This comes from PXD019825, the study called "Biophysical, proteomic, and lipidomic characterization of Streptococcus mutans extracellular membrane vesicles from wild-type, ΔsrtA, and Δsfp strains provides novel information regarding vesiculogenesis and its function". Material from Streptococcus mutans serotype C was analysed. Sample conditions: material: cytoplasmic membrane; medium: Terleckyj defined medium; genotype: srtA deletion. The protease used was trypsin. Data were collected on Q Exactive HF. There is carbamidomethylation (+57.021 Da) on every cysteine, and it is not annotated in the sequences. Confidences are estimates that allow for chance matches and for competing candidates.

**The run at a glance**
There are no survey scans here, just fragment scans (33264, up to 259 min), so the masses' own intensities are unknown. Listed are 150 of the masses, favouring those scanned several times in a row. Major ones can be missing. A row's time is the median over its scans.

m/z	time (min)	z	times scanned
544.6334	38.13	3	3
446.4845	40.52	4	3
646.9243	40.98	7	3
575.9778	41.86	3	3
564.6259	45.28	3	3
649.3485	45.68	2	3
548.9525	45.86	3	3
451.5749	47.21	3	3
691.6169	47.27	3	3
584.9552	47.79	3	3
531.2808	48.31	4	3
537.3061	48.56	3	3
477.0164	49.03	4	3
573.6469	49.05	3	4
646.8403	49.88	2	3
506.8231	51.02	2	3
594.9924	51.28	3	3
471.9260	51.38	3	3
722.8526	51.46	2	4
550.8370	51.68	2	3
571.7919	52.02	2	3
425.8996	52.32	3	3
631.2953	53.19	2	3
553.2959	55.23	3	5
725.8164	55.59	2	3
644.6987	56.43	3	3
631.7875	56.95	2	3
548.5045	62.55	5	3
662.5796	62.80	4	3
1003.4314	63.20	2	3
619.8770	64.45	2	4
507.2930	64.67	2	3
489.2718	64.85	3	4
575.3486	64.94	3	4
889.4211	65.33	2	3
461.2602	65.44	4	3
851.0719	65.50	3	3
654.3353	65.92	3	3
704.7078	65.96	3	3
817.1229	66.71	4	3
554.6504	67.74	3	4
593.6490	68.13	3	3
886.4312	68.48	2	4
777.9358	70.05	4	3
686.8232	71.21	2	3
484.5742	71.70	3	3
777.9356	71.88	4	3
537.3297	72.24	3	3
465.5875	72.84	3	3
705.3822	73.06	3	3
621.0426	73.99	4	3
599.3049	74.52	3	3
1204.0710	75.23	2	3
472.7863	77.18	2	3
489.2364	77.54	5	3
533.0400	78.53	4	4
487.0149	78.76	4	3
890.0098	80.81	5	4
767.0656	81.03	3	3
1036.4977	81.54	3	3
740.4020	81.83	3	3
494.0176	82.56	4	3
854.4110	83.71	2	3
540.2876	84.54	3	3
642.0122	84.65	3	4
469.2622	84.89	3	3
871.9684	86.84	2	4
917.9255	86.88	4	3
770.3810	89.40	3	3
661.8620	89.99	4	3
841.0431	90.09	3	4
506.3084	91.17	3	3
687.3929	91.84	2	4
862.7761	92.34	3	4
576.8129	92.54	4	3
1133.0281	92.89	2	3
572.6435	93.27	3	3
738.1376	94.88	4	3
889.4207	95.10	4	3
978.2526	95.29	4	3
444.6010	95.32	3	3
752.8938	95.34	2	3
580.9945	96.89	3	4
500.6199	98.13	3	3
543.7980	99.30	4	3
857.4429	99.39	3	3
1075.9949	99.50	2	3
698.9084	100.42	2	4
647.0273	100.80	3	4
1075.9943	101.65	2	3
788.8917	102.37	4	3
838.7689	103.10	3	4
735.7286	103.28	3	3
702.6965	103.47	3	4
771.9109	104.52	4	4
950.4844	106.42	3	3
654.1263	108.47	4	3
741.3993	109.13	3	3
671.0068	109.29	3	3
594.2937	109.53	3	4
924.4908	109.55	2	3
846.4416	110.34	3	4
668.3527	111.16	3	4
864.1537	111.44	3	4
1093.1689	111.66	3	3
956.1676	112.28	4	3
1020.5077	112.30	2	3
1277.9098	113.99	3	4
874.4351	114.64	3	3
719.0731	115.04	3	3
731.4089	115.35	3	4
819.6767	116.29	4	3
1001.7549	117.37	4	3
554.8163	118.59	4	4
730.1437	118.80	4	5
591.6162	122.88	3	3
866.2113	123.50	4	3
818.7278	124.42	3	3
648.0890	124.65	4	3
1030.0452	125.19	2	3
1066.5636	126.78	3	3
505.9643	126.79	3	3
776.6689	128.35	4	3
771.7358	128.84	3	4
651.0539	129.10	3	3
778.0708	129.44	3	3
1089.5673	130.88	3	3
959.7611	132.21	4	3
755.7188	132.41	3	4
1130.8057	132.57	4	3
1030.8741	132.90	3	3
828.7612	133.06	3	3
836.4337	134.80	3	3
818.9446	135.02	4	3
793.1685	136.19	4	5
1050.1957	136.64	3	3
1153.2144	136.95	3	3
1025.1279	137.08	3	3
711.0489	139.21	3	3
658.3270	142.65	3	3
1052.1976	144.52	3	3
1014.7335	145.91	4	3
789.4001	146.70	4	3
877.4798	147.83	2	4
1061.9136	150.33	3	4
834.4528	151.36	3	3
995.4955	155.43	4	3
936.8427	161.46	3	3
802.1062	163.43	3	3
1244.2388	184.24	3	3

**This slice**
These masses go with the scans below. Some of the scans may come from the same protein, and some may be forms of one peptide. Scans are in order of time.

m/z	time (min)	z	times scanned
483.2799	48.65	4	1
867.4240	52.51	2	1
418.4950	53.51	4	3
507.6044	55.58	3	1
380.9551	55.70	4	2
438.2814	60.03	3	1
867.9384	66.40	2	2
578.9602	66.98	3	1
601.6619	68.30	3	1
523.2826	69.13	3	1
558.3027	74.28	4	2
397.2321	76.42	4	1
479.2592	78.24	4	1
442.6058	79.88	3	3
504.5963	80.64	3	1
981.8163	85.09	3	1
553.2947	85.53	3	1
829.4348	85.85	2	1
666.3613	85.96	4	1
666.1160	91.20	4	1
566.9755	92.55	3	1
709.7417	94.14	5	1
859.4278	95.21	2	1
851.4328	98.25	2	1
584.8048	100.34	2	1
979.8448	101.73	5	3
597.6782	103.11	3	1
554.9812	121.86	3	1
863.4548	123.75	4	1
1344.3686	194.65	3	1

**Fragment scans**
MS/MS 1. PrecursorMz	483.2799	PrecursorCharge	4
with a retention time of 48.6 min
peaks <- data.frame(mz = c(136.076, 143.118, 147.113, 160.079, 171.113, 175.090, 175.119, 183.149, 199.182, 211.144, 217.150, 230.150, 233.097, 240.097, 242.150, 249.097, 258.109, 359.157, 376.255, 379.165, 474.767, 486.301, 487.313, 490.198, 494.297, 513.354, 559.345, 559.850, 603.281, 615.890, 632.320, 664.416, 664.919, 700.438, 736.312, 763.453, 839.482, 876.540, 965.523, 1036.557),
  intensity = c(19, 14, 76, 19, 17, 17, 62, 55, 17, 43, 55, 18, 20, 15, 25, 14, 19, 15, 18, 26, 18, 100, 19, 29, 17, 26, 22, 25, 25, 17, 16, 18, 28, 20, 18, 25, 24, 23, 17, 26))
ID: MTEQLPLLQLHHITKK (99%)
Fragment ions: y1 = 147.113, b2 = 233.097, internal-TEQ = 359.157, y3 = 376.255, b4 = 490.198, y8-NH3^2 = 494.297, y9^2 = 559.345, y9^2 iso1 = 559.850, b5 = 603.281, y10^2 = 615.890, y11^2 = 664.416, y11^2 iso1 = 664.919, y6 = 763.453, y7 = 876.540, b9-H2O = 1036.557

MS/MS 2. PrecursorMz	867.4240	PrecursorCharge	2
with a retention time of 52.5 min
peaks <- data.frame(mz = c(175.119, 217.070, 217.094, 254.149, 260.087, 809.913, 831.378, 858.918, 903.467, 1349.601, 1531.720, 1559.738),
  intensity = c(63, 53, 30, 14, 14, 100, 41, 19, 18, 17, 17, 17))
ID: DGSVQLFRPNMNAER (90%)
Fragment ions: y1 = 175.119, b3 = 260.087, y14^2 = 809.913, y7 = 831.378, parent-NH3^2 = 858.918, b8 = 903.467, b14 = 1559.738

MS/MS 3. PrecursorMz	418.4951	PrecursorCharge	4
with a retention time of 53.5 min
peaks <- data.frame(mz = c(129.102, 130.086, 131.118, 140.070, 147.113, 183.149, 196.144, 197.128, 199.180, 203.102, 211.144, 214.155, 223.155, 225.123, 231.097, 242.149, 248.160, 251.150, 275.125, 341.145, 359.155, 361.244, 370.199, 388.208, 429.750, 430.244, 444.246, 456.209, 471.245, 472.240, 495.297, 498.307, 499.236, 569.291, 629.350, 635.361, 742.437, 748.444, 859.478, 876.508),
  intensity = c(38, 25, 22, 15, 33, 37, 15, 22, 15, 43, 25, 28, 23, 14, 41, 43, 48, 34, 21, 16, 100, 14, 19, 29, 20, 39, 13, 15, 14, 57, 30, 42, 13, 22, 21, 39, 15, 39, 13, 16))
ID: TEQLPLLQLHHITK (99%)
Fragment ions: y1-H2O = 129.102, y1-NH3 = 130.086, y1 = 147.113, internal-LP-CO = 183.149, a2 = 203.102, internal-LP = 211.144, internal-QL-CO = 214.155, internal-LH-CO = 223.155, b2 = 231.097, internal-QL = 242.149, y2 = 248.160, internal-LH = 251.150, internal-HH = 275.125, b3-H2O = 341.145, b3 = 359.155, y3 = 361.244, internal-LHH = 388.208, y7-H2O^2 = 429.750, y7-NH3^2 = 430.244, a4 = 444.246, b4 = 472.240, y8^2 = 495.297, y4 = 498.307, b5 = 569.291, y5 = 635.361, y6 = 748.444, y7-NH3 = 859.478, y7 = 876.508

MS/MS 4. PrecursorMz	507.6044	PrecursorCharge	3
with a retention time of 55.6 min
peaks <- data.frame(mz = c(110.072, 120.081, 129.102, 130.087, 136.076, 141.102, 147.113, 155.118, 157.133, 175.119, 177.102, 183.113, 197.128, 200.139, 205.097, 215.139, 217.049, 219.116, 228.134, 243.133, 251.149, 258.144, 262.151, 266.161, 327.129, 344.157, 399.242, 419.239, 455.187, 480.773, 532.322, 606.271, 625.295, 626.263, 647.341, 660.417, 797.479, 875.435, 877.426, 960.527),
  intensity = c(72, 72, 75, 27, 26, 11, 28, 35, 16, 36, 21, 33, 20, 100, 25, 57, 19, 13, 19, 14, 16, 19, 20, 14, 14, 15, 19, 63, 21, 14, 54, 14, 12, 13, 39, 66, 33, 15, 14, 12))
ID: NLGFEYHKLPFR (99%)
Fragment ions: imm(H) = 110.072, imm(F) = 120.081, imm(Y) = 136.076, y1 = 175.119, internal-GF-CO = 177.102, a2 = 200.139, internal-GF = 205.097, b2 = 228.134, internal-HK = 266.161, y6^2 = 399.242, y3 = 419.239, y7^2 = 480.773, y4 = 532.322, y10^2 = 647.341, y5 = 660.417, y6 = 797.479

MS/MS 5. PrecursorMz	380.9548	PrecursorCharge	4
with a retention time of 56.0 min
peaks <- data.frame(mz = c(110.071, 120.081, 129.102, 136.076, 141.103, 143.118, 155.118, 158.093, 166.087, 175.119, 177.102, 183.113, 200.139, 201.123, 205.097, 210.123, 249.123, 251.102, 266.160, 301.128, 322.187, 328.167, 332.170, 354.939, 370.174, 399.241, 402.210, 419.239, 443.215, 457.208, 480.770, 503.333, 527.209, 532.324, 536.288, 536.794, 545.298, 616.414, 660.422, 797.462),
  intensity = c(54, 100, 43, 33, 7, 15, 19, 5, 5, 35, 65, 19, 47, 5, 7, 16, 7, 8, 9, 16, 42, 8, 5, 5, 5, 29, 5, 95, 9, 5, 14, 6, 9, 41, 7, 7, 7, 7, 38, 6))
The same neutral mass as scan 4, in a different charge state and at about the same time. Shared peaks include that scan's y1, y3, y4, y5, y6^2 and y7^2.
ID: NLGFEYHKLPFR (99%)
Fragment ions: imm(H) = 110.071, imm(F) = 120.081, imm(Y) = 136.076, y1-NH3 = 158.093, y1 = 175.119, internal-GF-CO = 177.102, a2 = 200.139, internal-GF = 205.097, y3^2 = 210.123, internal-HK = 266.160, internal-YH = 301.128, y2 = 322.187, y6^2 = 399.241, y3-NH3 = 402.210, y3 = 419.239, y7^2 = 480.770, y4 = 532.324, y8-H2O^2 = 536.288, y8-H2O^2 iso1 = 536.794, y8^2 = 545.298, y5 = 660.422

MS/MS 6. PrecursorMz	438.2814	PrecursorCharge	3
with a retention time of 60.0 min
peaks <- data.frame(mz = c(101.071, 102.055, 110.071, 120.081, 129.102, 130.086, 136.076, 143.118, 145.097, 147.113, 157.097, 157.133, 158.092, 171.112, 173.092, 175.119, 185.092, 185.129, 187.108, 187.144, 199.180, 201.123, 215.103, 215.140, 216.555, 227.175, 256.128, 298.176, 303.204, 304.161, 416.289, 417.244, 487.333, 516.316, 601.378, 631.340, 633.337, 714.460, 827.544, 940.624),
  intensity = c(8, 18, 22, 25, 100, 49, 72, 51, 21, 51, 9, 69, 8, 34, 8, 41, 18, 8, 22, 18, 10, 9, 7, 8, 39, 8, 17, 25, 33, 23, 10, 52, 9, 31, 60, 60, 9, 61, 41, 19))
ID: VATTLLLNAIRK (99%)
Fragment ions: y1-H2O = 129.102, y1-NH3 = 130.086, a2 = 143.118, y1 = 147.113, b2 = 171.112, y4 = 487.333, y5 = 601.378, y6 = 714.460, y7 = 827.544, y8 = 940.624

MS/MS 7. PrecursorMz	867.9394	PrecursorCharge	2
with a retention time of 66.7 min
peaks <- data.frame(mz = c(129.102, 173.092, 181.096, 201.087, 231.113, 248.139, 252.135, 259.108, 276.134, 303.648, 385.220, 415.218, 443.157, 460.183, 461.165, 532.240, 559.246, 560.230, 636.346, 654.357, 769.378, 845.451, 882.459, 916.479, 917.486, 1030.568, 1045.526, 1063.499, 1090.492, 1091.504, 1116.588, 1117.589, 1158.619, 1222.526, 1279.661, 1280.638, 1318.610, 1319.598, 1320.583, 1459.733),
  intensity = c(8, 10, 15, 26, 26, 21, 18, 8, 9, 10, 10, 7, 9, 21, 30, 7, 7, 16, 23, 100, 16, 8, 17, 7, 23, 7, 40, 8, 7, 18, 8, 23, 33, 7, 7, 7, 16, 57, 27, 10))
ID: QFSDVIYLDPATHTK (99%)
Fragment ions: y1-H2O = 129.102, internal-AT = 173.092, a2 = 248.139, b2-NH3 = 259.108, b2 = 276.134, y3 = 385.220, internal-SDVI = 415.218, b4-H2O = 460.183, b4-NH3 = 461.165, b5-H2O = 559.246, b5-NH3 = 560.230, y6-H2O = 636.346, y6 = 654.357, y7 = 769.378, y8 = 882.459, y9 = 1045.526, b9-H2O = 1063.499, y10 = 1158.619, y13 = 1459.733

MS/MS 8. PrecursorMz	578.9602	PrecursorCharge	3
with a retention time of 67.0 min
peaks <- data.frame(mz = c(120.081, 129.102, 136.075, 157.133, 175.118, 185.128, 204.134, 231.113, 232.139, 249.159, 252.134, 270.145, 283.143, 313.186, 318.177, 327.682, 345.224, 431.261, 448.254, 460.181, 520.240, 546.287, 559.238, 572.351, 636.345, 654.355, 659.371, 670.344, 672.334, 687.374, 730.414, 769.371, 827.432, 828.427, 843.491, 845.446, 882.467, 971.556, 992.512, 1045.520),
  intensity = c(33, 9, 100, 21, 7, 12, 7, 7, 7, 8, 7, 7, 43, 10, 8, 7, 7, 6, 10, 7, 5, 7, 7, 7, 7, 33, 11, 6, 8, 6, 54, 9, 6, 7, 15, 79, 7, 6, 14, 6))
Same neutral mass as scan 7, at another charge and at about the same time. Recurring here: scan 7's y6, y8 and y9.
ID: QFSDVIYLDPATHTK (90%)
Fragment ions: imm(F) = 120.081, y1-H2O = 129.102, imm(Y) = 136.075, internal-PAT-H2O = 252.134, internal-PAT = 270.145, y6^2 = 327.682, b4-H2O = 460.181, y6-H2O = 636.345, y6 = 654.355, b6-H2O = 672.334, y8 = 882.467, y9 = 1045.520

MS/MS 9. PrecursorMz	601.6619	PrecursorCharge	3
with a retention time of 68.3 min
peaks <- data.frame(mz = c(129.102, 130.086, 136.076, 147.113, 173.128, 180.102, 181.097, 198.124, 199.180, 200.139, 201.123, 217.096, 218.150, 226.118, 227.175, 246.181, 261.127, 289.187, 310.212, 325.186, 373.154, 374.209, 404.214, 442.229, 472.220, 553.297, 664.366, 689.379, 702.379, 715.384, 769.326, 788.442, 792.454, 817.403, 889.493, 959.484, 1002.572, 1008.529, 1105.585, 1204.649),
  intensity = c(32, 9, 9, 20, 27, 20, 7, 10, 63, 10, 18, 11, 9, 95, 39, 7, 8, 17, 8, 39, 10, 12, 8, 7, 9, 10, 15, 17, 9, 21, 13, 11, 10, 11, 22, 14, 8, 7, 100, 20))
ID: LLM[Oxidation]PQVPTDKFIDAAK (99%)
Fragment ions: y1-H2O = 129.102, y1-NH3 = 130.086, y1 = 147.113, internal-PQ-CO = 198.124, a2 = 199.180, y2-H2O = 200.139, y2-NH3 = 201.123, y2 = 218.150, internal-PQ = 226.118, b2 = 227.175, internal-LM[Oxidation] = 261.127, y3 = 289.187, b3-CH4SO = 310.212, internal-PQV = 325.186, internal-M[Oxidation]PQ = 373.154, b3 = 374.209, y4 = 404.214, internal-PTDK = 442.229, internal-M[Oxidation]PQV = 472.220, y10^2 = 553.297, y6 = 664.366, internal-PTDKFI = 702.379, y13^2 = 715.384, y7 = 792.454, y9 = 1008.529, y10 = 1105.585, y11 = 1204.649

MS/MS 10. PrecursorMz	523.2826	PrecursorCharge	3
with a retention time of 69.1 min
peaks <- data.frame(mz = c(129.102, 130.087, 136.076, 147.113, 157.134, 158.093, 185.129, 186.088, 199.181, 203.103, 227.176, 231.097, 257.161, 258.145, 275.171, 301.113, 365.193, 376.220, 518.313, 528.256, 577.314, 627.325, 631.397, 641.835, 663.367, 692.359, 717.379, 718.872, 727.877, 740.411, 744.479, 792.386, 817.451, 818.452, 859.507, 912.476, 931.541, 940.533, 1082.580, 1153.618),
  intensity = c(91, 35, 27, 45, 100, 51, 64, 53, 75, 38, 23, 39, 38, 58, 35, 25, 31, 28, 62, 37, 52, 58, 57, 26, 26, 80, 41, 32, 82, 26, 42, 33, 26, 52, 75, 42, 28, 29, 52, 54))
ID: none found
Some peaks fit a peptide that may have been co-isolated: NIHYVIIDDVIQK (3+), giving y1 = 147.113, y2 = 275.171, b3 = 365.193, b4 = 528.256, b5 = 627.325, y6 = 717.379, b6 = 740.411

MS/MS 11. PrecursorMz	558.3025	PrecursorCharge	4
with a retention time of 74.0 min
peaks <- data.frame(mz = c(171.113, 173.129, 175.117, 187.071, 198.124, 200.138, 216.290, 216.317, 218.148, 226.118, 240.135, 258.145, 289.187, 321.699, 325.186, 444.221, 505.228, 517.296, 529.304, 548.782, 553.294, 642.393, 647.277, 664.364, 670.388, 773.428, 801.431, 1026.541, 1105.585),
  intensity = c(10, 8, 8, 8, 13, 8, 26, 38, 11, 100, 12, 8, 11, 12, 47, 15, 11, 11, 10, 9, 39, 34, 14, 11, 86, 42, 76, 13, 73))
Compared with scan 9, this peptide measures about 427.22 Da heavier. Recurring here: that scan's y2, y3, y6, y10 and y10^2. Shifted by that mass: scan 9's b3 to 801.431 (b7 here).
ID: TADRLLMPQVPTDKFIDAAK (90%)
Fragment ions: internal-AD = 187.071, internal-PQ-CO = 198.124, y2-H2O = 200.138, y2 = 218.148, internal-PQ = 226.118, y3 = 289.187, internal-PQV = 325.186, b4 = 444.221, y5 = 517.296, y10^2 = 553.294, a6 = 642.393, y6 = 664.364, b6 = 670.388, a7 = 773.428, b7 = 801.431, b9 = 1026.541, y10 = 1105.585

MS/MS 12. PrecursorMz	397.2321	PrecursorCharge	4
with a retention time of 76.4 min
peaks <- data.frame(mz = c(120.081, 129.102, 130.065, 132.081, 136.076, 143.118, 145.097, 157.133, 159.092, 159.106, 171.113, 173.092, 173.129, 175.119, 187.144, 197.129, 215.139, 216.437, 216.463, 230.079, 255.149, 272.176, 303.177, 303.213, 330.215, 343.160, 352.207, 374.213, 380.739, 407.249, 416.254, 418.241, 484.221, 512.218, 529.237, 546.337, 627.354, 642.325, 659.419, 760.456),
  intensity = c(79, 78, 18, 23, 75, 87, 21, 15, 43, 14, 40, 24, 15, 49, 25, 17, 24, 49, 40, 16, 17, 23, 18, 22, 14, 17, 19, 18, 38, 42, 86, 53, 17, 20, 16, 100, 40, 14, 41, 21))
ID: WLDNLIATIKDRK (99%)
Fragment ions: y1-H2O = 129.102, imm(W) = 159.092, a2 = 272.176, y2 = 303.213, y5^2 = 330.215, internal-LDN = 343.160, y6^2 = 380.739, y7-H2O^2 = 407.249, y7^2 = 416.254, y3 = 418.241, b4-NH3 = 512.218, b4 = 529.237, y4 = 546.337, b5 = 642.325, y5 = 659.419, y6 = 760.456

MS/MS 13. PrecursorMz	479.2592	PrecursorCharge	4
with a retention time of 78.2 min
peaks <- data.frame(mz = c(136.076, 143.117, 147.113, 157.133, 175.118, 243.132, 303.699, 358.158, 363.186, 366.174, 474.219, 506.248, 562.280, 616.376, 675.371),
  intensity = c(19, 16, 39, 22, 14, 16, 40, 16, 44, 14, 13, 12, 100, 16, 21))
ID: QKAEQLLEDLAIAQSEK (90%)
Fragment ions: y1 = 147.113, internal-LE = 243.132, internal-LED = 358.158, y3 = 363.186, y4-NH3 = 474.219, y5 = 562.280, y6 = 675.371

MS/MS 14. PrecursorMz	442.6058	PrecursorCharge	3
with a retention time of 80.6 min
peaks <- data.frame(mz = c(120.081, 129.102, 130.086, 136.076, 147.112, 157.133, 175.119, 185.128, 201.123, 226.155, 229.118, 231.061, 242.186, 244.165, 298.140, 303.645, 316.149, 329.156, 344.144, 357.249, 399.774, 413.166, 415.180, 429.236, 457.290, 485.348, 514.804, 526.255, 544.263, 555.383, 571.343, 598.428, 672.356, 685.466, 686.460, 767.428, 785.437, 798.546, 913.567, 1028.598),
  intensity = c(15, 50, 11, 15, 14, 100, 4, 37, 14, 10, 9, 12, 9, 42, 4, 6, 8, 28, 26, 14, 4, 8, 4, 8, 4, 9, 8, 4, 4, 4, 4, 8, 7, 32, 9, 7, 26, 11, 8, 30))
ID: LALDDISLKLPK (99%)
Fragment ions: y1-H2O = 129.102, y1-NH3 = 130.086, y1 = 147.112, a2 = 157.133, b2 = 185.128, internal-IS = 201.123, y2-H2O = 226.155, internal-LD = 229.118, internal-DD = 231.061, internal-LK = 242.186, y2 = 244.165, internal-DIS-H2O = 298.140, internal-DIS = 316.149, internal-LDD = 344.144, y3 = 357.249, y7^2 = 399.774, internal-ALDD = 415.180, internal-DISL = 429.236, y8^2 = 457.290, y4 = 485.348, y9^2 = 514.804, y10^2 = 571.343, y5 = 598.428, y6 = 685.466, y7 = 798.546, y8 = 913.567, y9 = 1028.598

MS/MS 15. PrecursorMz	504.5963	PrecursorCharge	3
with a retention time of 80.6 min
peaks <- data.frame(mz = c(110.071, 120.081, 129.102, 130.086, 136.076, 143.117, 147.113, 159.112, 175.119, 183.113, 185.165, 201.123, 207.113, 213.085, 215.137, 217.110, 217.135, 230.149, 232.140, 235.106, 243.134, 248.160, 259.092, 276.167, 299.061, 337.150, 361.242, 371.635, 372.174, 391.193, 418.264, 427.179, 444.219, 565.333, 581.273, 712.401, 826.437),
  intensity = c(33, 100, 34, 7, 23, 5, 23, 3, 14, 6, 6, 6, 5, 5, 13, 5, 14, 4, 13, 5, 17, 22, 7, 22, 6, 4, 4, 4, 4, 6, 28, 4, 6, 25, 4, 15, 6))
ID: IEEVGSANFFGITK (99%)
Fragment ions: imm(F) = 120.081, y1-H2O = 129.102, y1-NH3 = 130.086, y1 = 147.113, y4-NH3^2 = 201.123, a2 = 215.137, y2-H2O = 230.149, b2 = 243.134, y2 = 248.160, internal-EE = 259.092, y3 = 361.242, b3 = 372.174, y4 = 418.264, y5 = 565.333, y6 = 712.401, y7 = 826.437

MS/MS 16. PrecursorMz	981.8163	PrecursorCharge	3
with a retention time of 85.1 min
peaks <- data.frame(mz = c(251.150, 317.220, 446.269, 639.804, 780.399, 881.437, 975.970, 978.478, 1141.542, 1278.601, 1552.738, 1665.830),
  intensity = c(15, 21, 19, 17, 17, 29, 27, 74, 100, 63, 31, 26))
ID: LTEDATLHISESSPALHYGQEAFEGLK (90%)
Fragment ions: internal-LH = 251.150, y3 = 317.220, y4 = 446.269, y11^2 = 639.804, y14^2 = 780.399, b8 = 881.437, y9 = 978.478, y10 = 1141.542, y11 = 1278.601, b15 = 1552.738, b16 = 1665.830

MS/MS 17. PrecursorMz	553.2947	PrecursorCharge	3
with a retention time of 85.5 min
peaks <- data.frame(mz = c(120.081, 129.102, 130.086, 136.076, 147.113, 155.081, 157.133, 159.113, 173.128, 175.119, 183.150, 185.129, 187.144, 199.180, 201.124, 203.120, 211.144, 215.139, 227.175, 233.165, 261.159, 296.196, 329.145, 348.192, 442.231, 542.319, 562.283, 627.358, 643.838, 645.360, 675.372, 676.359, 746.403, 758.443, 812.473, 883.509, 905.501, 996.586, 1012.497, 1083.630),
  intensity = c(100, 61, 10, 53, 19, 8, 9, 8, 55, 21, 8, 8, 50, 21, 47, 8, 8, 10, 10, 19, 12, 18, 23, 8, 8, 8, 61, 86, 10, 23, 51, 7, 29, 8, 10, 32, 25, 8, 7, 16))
Against scan 13, this peptide measures about 256.15 Da lighter. Recurring here: scan 13's y1, y5 and y6.
ID: AEQLLEDLAIAQSEK (90%)
Fragment ions: y1-H2O = 129.102, y1-NH3 = 130.086, y1 = 147.113, b3 = 329.145, b4 = 442.231, y5 = 562.283, y6 = 675.372, y7 = 746.403

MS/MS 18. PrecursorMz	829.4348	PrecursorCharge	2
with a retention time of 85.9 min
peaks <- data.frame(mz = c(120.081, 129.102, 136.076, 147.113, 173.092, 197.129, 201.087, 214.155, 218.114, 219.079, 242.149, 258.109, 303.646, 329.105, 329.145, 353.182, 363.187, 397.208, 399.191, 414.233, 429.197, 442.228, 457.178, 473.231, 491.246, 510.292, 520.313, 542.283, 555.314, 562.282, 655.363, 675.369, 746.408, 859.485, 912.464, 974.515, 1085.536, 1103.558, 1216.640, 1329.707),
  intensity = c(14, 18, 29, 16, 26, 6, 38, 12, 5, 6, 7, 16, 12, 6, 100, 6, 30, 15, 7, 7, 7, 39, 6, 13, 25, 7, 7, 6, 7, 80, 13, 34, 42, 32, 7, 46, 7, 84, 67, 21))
The same neutral mass as scan 17, at another charge and at about the same time. Recurring here: that scan's b3, b4, y1, y5, y6 and y7.
ID: AEQLLEDLAIAQSEK (99%)
Fragment ions: y1-H2O = 129.102, y1 = 147.113, a2 = 173.092, b2 = 201.087, internal-QL-CO = 214.155, internal-QL = 242.149, internal-EQ = 258.109, b3 = 329.145, y3 = 363.187, a4 = 414.233, internal-EDLA = 429.197, b4 = 442.228, y4-H2O = 473.231, y4 = 491.246, b5 = 555.314, y5 = 562.282, y6 = 675.369, y7 = 746.408, y8 = 859.485, b8 = 912.464, y9 = 974.515, y10 = 1103.558, y11 = 1216.640

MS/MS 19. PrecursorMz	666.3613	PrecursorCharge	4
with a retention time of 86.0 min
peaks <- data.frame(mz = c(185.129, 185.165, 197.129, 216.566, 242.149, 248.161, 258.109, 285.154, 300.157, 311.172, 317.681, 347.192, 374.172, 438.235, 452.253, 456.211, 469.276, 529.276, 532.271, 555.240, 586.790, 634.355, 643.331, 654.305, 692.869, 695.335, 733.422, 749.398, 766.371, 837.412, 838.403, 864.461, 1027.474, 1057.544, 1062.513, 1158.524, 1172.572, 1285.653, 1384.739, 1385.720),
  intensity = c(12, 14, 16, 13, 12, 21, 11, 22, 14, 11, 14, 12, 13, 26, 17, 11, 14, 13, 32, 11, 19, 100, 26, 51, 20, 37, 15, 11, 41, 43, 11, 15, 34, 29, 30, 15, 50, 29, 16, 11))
ID: LANGLLQPTAGEIVIN[Deamidated]GLRPCPETK (90%)
Fragment ions: b2 = 185.129, y2 = 248.161, internal-AGE = 258.109, internal-NGL = 285.154, internal-GEI = 300.157, b5-NH3 = 452.253, internal-PTAGE = 456.211, b5 = 469.276, y9^2 = 529.276, y10^2 = 586.790, y11^2 = 643.331, y12^2 = 692.869, y9 = 1057.544, y10 = 1172.572, y11 = 1285.653

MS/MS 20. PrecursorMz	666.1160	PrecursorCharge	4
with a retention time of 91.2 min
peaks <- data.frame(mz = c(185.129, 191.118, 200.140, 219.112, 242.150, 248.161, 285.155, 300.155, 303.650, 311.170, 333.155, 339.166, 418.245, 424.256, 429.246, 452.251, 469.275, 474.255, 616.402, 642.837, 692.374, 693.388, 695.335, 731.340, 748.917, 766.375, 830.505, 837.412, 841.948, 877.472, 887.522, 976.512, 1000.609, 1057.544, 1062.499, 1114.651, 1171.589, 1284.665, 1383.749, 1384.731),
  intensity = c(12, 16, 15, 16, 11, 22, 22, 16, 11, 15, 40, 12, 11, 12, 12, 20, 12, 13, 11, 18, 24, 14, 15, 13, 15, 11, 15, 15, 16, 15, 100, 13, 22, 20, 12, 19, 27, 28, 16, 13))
Compared with scan 19, the neutral mass is about 0.98 Da lighter. Recurring here: that scan's b2, b5, y2 and y9. Moved by the same mass, divided by the ion's charge: scan 19's y10 to 1171.589, y11 to 1284.665, y11^2 to 642.837, y12^2 to 692.374.
ID: LANGLLQPTAGEIVINGLRPCPETK (99%)
Fragment ions: b2 = 185.129, internal-LQ = 242.150, y2 = 248.161, internal-NGL = 285.155, internal-GEI = 300.155, b4-NH3 = 339.166, b5-NH3 = 452.251, b5 = 469.275, y4 = 474.255, y11^2 = 642.837, y12^2 = 692.374, b7-NH3 = 693.388, y6 = 731.340, y13^2 = 748.917, y15^2 = 841.948, y16^2 = 877.472, y18^2 = 976.512, y9 = 1057.544, y10 = 1171.589, y11 = 1284.665, y12 = 1383.749
Looks chimeric with: FANIGDVIVASVK (2+), giving b2 = 219.112, b3 = 333.155, y6 = 616.402, y9 = 887.522, y10 = 1000.609, y11 = 1114.651

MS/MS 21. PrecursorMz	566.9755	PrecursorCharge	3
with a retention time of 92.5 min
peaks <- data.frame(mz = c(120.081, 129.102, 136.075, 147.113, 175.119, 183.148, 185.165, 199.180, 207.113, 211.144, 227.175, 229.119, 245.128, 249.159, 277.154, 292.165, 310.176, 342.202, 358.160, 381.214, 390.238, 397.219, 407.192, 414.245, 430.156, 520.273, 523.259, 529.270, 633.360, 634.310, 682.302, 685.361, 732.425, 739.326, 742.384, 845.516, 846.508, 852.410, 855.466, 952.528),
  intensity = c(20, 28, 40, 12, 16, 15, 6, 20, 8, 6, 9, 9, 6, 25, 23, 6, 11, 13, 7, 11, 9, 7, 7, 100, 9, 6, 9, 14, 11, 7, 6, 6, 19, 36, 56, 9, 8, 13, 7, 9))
ID: LYILDEPIGGVDPAAR (99%)
Fragment ions: imm(Y) = 136.075, y1 = 175.119, internal-PI-CO = 183.148, internal-IL-CO = 199.180, internal-PI = 211.144, internal-IL = 227.175, internal-LD = 229.119, a2 = 249.159, b2 = 277.154, internal-ILD = 342.202, internal-LDE = 358.160, b3 = 390.238, y4-NH3 = 397.219, y4 = 414.245, y5 = 529.270, y7 = 685.361, y8 = 742.384, y9 = 855.466, y10 = 952.528
Looks chimeric with: YKDILVLLGDADAYK (3+), giving y1 = 147.113, b2 = 292.165, y2 = 310.176, y3 = 381.214, b3 = 407.192, b4 = 520.273, b5 = 633.360, y6 = 682.302, b6 = 732.425, y7 = 739.326, b7 = 845.516, y8 = 852.410

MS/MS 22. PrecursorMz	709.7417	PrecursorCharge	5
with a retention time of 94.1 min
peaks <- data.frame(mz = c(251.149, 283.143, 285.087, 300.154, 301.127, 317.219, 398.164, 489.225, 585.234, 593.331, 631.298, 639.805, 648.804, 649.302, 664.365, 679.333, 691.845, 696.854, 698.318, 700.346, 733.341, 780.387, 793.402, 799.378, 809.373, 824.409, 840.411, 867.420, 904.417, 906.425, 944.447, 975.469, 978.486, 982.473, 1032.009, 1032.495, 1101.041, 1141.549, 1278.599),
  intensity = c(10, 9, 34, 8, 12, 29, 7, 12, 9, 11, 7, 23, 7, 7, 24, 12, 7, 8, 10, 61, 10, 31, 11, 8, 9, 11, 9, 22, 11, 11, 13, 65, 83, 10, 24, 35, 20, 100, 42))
Compared with scan 16, this peptide measures about 601.25 Da heavier. The peaks in common include that scan's y3, y9, y10, y11, y11^2 and y14^2.
ID: WDDGKLTEDATLHISESSPALHYGQEAFEGLK (90%)
Fragment ions: internal-LH = 251.149, internal-EGL = 300.154, internal-HY = 301.127, y3 = 317.219, b5-NH3 = 585.234, y5 = 593.331, y11-NH3^2 = 631.298, y11^2 = 639.805, y6 = 664.365, b6-NH3 = 698.318, b13-NH3^2 = 733.341, y14^2 = 780.387, y7 = 793.402, b7-NH3 = 799.378, y16^2 = 867.420, b16^2 = 906.425, y18^2 = 975.469, y9 = 978.486, y19^2 = 1032.009, y10 = 1141.549, y11 = 1278.599

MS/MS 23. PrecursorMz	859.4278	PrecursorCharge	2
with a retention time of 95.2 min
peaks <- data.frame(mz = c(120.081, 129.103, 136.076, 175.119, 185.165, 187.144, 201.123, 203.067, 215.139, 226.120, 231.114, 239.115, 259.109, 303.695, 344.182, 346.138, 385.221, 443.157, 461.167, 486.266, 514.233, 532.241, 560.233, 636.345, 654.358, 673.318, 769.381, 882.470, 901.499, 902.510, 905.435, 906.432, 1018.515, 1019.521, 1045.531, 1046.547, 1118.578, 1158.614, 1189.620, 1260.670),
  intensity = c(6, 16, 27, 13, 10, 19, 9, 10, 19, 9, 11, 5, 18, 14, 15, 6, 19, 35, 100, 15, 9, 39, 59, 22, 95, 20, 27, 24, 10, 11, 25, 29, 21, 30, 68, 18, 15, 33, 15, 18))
Against scan 8, the neutral mass is about 17.02 Da lighter. Recurring here: scan 8's y6, y8 and y9.
ID: [Gln->pyro-Glu]-QFSDVIYLDPATHTK (99%)
Fragment ions: imm(F) = 120.081, y1-H2O = 129.103, imm(Y) = 136.076, internal-SD = 203.067, a2 = 231.114, internal-TH = 239.115, b2 = 259.109, b3 = 346.138, y3 = 385.221, b4-H2O = 443.157, b4 = 461.167, y4 = 486.266, a5 = 532.241, b5 = 560.233, y6-H2O = 636.345, y6 = 654.358, b6 = 673.318, y7 = 769.381, y8 = 882.470, y9 = 1045.531, y10 = 1158.614

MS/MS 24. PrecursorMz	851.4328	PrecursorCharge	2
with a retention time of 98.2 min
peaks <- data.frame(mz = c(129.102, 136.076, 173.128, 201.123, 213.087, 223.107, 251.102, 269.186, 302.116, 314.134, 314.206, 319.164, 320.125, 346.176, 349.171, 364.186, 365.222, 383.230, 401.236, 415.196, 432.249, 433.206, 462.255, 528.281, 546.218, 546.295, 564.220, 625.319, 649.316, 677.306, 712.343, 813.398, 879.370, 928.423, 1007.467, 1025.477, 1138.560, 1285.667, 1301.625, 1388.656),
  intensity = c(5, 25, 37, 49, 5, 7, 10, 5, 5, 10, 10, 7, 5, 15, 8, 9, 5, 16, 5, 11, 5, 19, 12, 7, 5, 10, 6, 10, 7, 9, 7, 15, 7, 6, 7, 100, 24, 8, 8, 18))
ID: SLISYLPDTSYLSDK (99%)
Fragment ions: y1-H2O = 129.102, imm(Y) = 136.076, a2 = 173.128, b2 = 201.123, internal-PD = 213.087, internal-SY-CO = 223.107, internal-SY = 251.102, internal-PDT = 314.134, b3 = 314.206, internal-ISY-H2O = 346.176, y3 = 349.171, internal-ISY = 364.186, b4-H2O = 383.230, b4 = 401.236, y4 = 462.255, b5-H2O = 546.295, y5 = 625.319, y6 = 712.343, y7 = 813.398, y8 = 928.423, y9-H2O = 1007.467, y9 = 1025.477, y10 = 1138.560, y11 = 1301.625, y12 = 1388.656

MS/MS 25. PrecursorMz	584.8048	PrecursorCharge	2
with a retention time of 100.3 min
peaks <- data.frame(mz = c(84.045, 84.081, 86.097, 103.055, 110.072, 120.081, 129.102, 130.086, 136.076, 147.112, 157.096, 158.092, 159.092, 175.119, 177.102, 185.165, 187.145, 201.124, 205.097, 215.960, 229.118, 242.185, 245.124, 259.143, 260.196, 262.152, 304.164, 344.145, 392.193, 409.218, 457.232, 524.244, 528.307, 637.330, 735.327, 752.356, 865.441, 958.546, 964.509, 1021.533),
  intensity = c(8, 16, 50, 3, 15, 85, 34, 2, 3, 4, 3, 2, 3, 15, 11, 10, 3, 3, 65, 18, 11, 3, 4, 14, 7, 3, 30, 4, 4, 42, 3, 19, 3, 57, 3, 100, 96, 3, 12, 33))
ID: FGVLDLDFSR (99%)
Fragment ions: imm(L/I) = 86.097, imm(F) = 120.081, internal-GV-CO = 129.102, internal-GV = 157.096, y1-NH3 = 158.092, y1 = 175.119, a2 = 177.102, internal-LD-CO = 201.124, b2 = 205.097, internal-LD = 229.118, y2-NH3 = 245.124, y2 = 262.152, b3 = 304.164, internal-DLD = 344.145, y3-NH3 = 392.193, y3 = 409.218, internal-LDLD = 457.232, y4 = 524.244, y5 = 637.330, y6-NH3 = 735.327, y6 = 752.356, y7 = 865.441, y8 = 964.509, y9 = 1021.533

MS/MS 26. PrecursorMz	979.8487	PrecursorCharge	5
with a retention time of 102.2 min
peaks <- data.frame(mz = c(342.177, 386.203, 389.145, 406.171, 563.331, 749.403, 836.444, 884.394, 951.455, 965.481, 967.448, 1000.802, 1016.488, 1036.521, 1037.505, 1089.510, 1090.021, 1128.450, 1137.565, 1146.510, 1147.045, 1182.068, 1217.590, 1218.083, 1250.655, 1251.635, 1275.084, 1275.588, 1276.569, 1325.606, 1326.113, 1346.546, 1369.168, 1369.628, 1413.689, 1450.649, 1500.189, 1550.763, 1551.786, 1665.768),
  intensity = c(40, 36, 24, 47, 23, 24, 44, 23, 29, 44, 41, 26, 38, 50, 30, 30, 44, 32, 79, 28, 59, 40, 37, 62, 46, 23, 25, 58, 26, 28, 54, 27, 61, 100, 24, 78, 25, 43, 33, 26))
ID: unassigned

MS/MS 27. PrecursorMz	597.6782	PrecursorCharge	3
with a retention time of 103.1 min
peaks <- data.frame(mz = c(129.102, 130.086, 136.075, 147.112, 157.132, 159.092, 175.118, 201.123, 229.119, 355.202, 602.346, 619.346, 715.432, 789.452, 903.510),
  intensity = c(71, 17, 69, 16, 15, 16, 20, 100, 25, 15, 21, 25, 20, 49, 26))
ID: KTELFIGVSTLENLVK (90%)
Fragment ions: y1-H2O = 129.102, y1-NH3 = 130.086, y1 = 147.112, y5 = 602.346, b5 = 619.346, y6 = 715.432, b7 = 789.452, y8 = 903.510

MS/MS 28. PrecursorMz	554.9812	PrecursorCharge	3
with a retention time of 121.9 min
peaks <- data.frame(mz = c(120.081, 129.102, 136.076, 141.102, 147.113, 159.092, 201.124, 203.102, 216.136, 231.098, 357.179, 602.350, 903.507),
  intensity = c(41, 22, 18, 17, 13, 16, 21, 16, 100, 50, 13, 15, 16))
Against scan 27, this peptide measures about 128.09 Da lighter. The peaks in common include scan 27's y1, y5 and y8.
ID: TELFIGVSTLENLVK (90%)
Fragment ions: imm(F) = 120.081, y1-H2O = 129.102, y1 = 147.113, a2 = 203.102, b2 = 231.098, internal-LEN = 357.179, y5 = 602.350, y8 = 903.507

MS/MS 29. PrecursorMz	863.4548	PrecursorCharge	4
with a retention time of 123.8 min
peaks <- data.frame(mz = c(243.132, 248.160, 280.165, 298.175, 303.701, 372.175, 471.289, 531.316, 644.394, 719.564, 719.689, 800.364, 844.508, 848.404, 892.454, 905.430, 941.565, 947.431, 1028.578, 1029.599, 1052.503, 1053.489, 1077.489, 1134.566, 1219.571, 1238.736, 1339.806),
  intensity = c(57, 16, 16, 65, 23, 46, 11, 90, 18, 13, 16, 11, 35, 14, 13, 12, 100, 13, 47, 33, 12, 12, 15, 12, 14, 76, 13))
Against scan 15, the neutral mass is about 1939.02 Da heavier. Recurring here: scan 15's b2, b3 and y2.
ID: IEEVGSANFFGITKDNEFITPLSPSILPSVTK (90%)
Fragment ions: b2 = 243.132, y2 = 248.160, internal-PLS-H2O = 280.165, internal-PLS = 298.175, b3 = 372.175, y9^2 = 471.289, y5 = 531.316, y6 = 644.394, b8 = 800.364, y8 = 844.508, y9 = 941.565, b9 = 947.431, y10 = 1028.578, b10-NH3 = 1077.489, y12 = 1238.736, y13 = 1339.806

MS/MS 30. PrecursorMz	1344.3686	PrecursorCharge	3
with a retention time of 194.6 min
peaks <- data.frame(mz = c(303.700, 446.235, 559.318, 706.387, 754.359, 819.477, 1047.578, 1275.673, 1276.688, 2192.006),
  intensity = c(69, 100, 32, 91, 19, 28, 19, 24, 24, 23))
ID: TIINNYSEDASVLISTHLISDIEQVLDEVIFINQGK (60%); none of these (40%)
Fragment ions: y4 = 446.235, y5 = 559.318, y6 = 706.387, y7 = 819.477, y9 = 1047.578

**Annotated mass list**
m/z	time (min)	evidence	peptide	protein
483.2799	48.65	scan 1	MTEQLPLLQLHHITKK	ABC transporter ATP-binding protein (A0AAX1K3Q0)
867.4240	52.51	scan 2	DGSVQLFRPNMNAER	Branched-chain-amino-acid aminotransferase (A0AAX1K3V3)
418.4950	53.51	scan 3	TEQLPLLQLHHITK	ABC transporter ATP-binding protein (A0AAX1K3Q0)
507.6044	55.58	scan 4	NLGFEYHKLPFR	Branched-chain-amino-acid aminotransferase (A0AAX1K3V3)
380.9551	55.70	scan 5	NLGFEYHKLPFR	Branched-chain-amino-acid aminotransferase (A0AAX1K3V3)
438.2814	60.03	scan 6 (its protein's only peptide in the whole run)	VATTLLLNAIRK	satD (rests on one peptide)
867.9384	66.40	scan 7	QFSDVIYLDPATHTK	Branched-chain-amino-acid aminotransferase (A0AAX1K3V3)
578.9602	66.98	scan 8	QFSDVIYLDPATHTK	Branched-chain-amino-acid aminotransferase (A0AAX1K3V3)
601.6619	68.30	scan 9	LLM[Oxidation]PQVPTDKFIDAAK	Branched-chain-amino-acid aminotransferase (A0AAX1K3V3)
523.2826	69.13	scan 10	unknown	-
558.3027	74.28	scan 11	TADRLLMPQVPTDKFIDAAK	Branched-chain-amino-acid aminotransferase (A0AAX1K3V3)
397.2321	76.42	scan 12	WLDNLIATIKDRK	DegV family protein (A0AAX1JZH6)
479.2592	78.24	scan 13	QKAEQLLEDLAIAQSEK	ABC transporter ATP-binding protein (A0AAX1K3Q0)
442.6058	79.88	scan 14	LALDDISLKLPK	ABC transporter ATP-binding protein (A0AAX1K3Q0)
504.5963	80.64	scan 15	IEEVGSANFFGITK	Branched-chain-amino-acid aminotransferase (A0AAX1K3V3)
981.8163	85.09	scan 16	LTEDATLHISESSPALHYGQEAFEGLK	Branched-chain-amino-acid aminotransferase (A0AAX1K3V3)
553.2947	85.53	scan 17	AEQLLEDLAIAQSEK	ABC transporter ATP-binding protein (A0AAX1K3Q0)
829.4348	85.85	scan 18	AEQLLEDLAIAQSEK	ABC transporter ATP-binding protein (A0AAX1K3Q0)
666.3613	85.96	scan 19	LANGLLQPTAGEIVIN[Deamidated]GLRPCPETK	ABC transporter ATP-binding protein (A0AAX1K3Q0)
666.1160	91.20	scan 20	LANGLLQPTAGEIVINGLRPCPETK	ABC transporter ATP-binding protein (A0AAX1K3Q0)
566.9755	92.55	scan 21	LYILDEPIGGVDPAAR	ABC transporter ATP-binding protein (A0AAX1K3Q0)
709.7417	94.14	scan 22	WDDGKLTEDATLHISESSPALHYGQEAFEGLK	Branched-chain-amino-acid aminotransferase (A0AAX1K3V3)
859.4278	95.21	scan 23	[Gln->pyro-Glu]-QFSDVIYLDPATHTK	Branched-chain-amino-acid aminotransferase (A0AAX1K3V3)
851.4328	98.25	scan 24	SLISYLPDTSYLSDK	ABC transporter ATP-binding protein (A0AAX1K3Q0)
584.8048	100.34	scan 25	FGVLDLDFSR	Amino acid ABC transporter permease (A0AAX1K187)
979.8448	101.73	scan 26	unknown	-
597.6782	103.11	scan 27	KTELFIGVSTLENLVK	DegV family protein (A0AAX1JZH6)
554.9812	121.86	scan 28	TELFIGVSTLENLVK	DegV family protein (A0AAX1JZH6)
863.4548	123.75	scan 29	IEEVGSANFFGITKDNEFITPLSPSILPSVTK	Branched-chain-amino-acid aminotransferase (A0AAX1K3V3)
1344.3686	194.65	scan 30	TIINNYSEDASVLISTHLISDIEQVLDEVIFINQGK (uncertain)	ABC transporter ATP-binding protein (A0AAX1K3Q0), if the peptide is right

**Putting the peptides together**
- Scans 1, 3, 13, 14, 17, 18, 19, 20, 21 and 24: 8 peptides of ABC transporter ATP-binding protein (IGS65_002335, A0AAX1K3Q0). These scans cover residues 1-16, 21-32, 52-91, 111-127 and 151-166 of its 235 residues. Scan 30 may belong here too.
- Scans 2, 4, 5, 7, 8, 9, 11, 15, 16, 22, 23 and 29: 9 peptides of Branched-chain-amino-acid aminotransferase (IGS65_002285, A0AAX1K3V3). These scans cover residues 9-20, 30-61, 67-81, 85-104 and 203-249 of its 341 residues.
- Scans 12, 27 and 28: 3 peptides of DegV family protein (IGS65_005035, A0AAX1JZH6). These scans cover residues 154-169 and 212-224 of its 279 residues.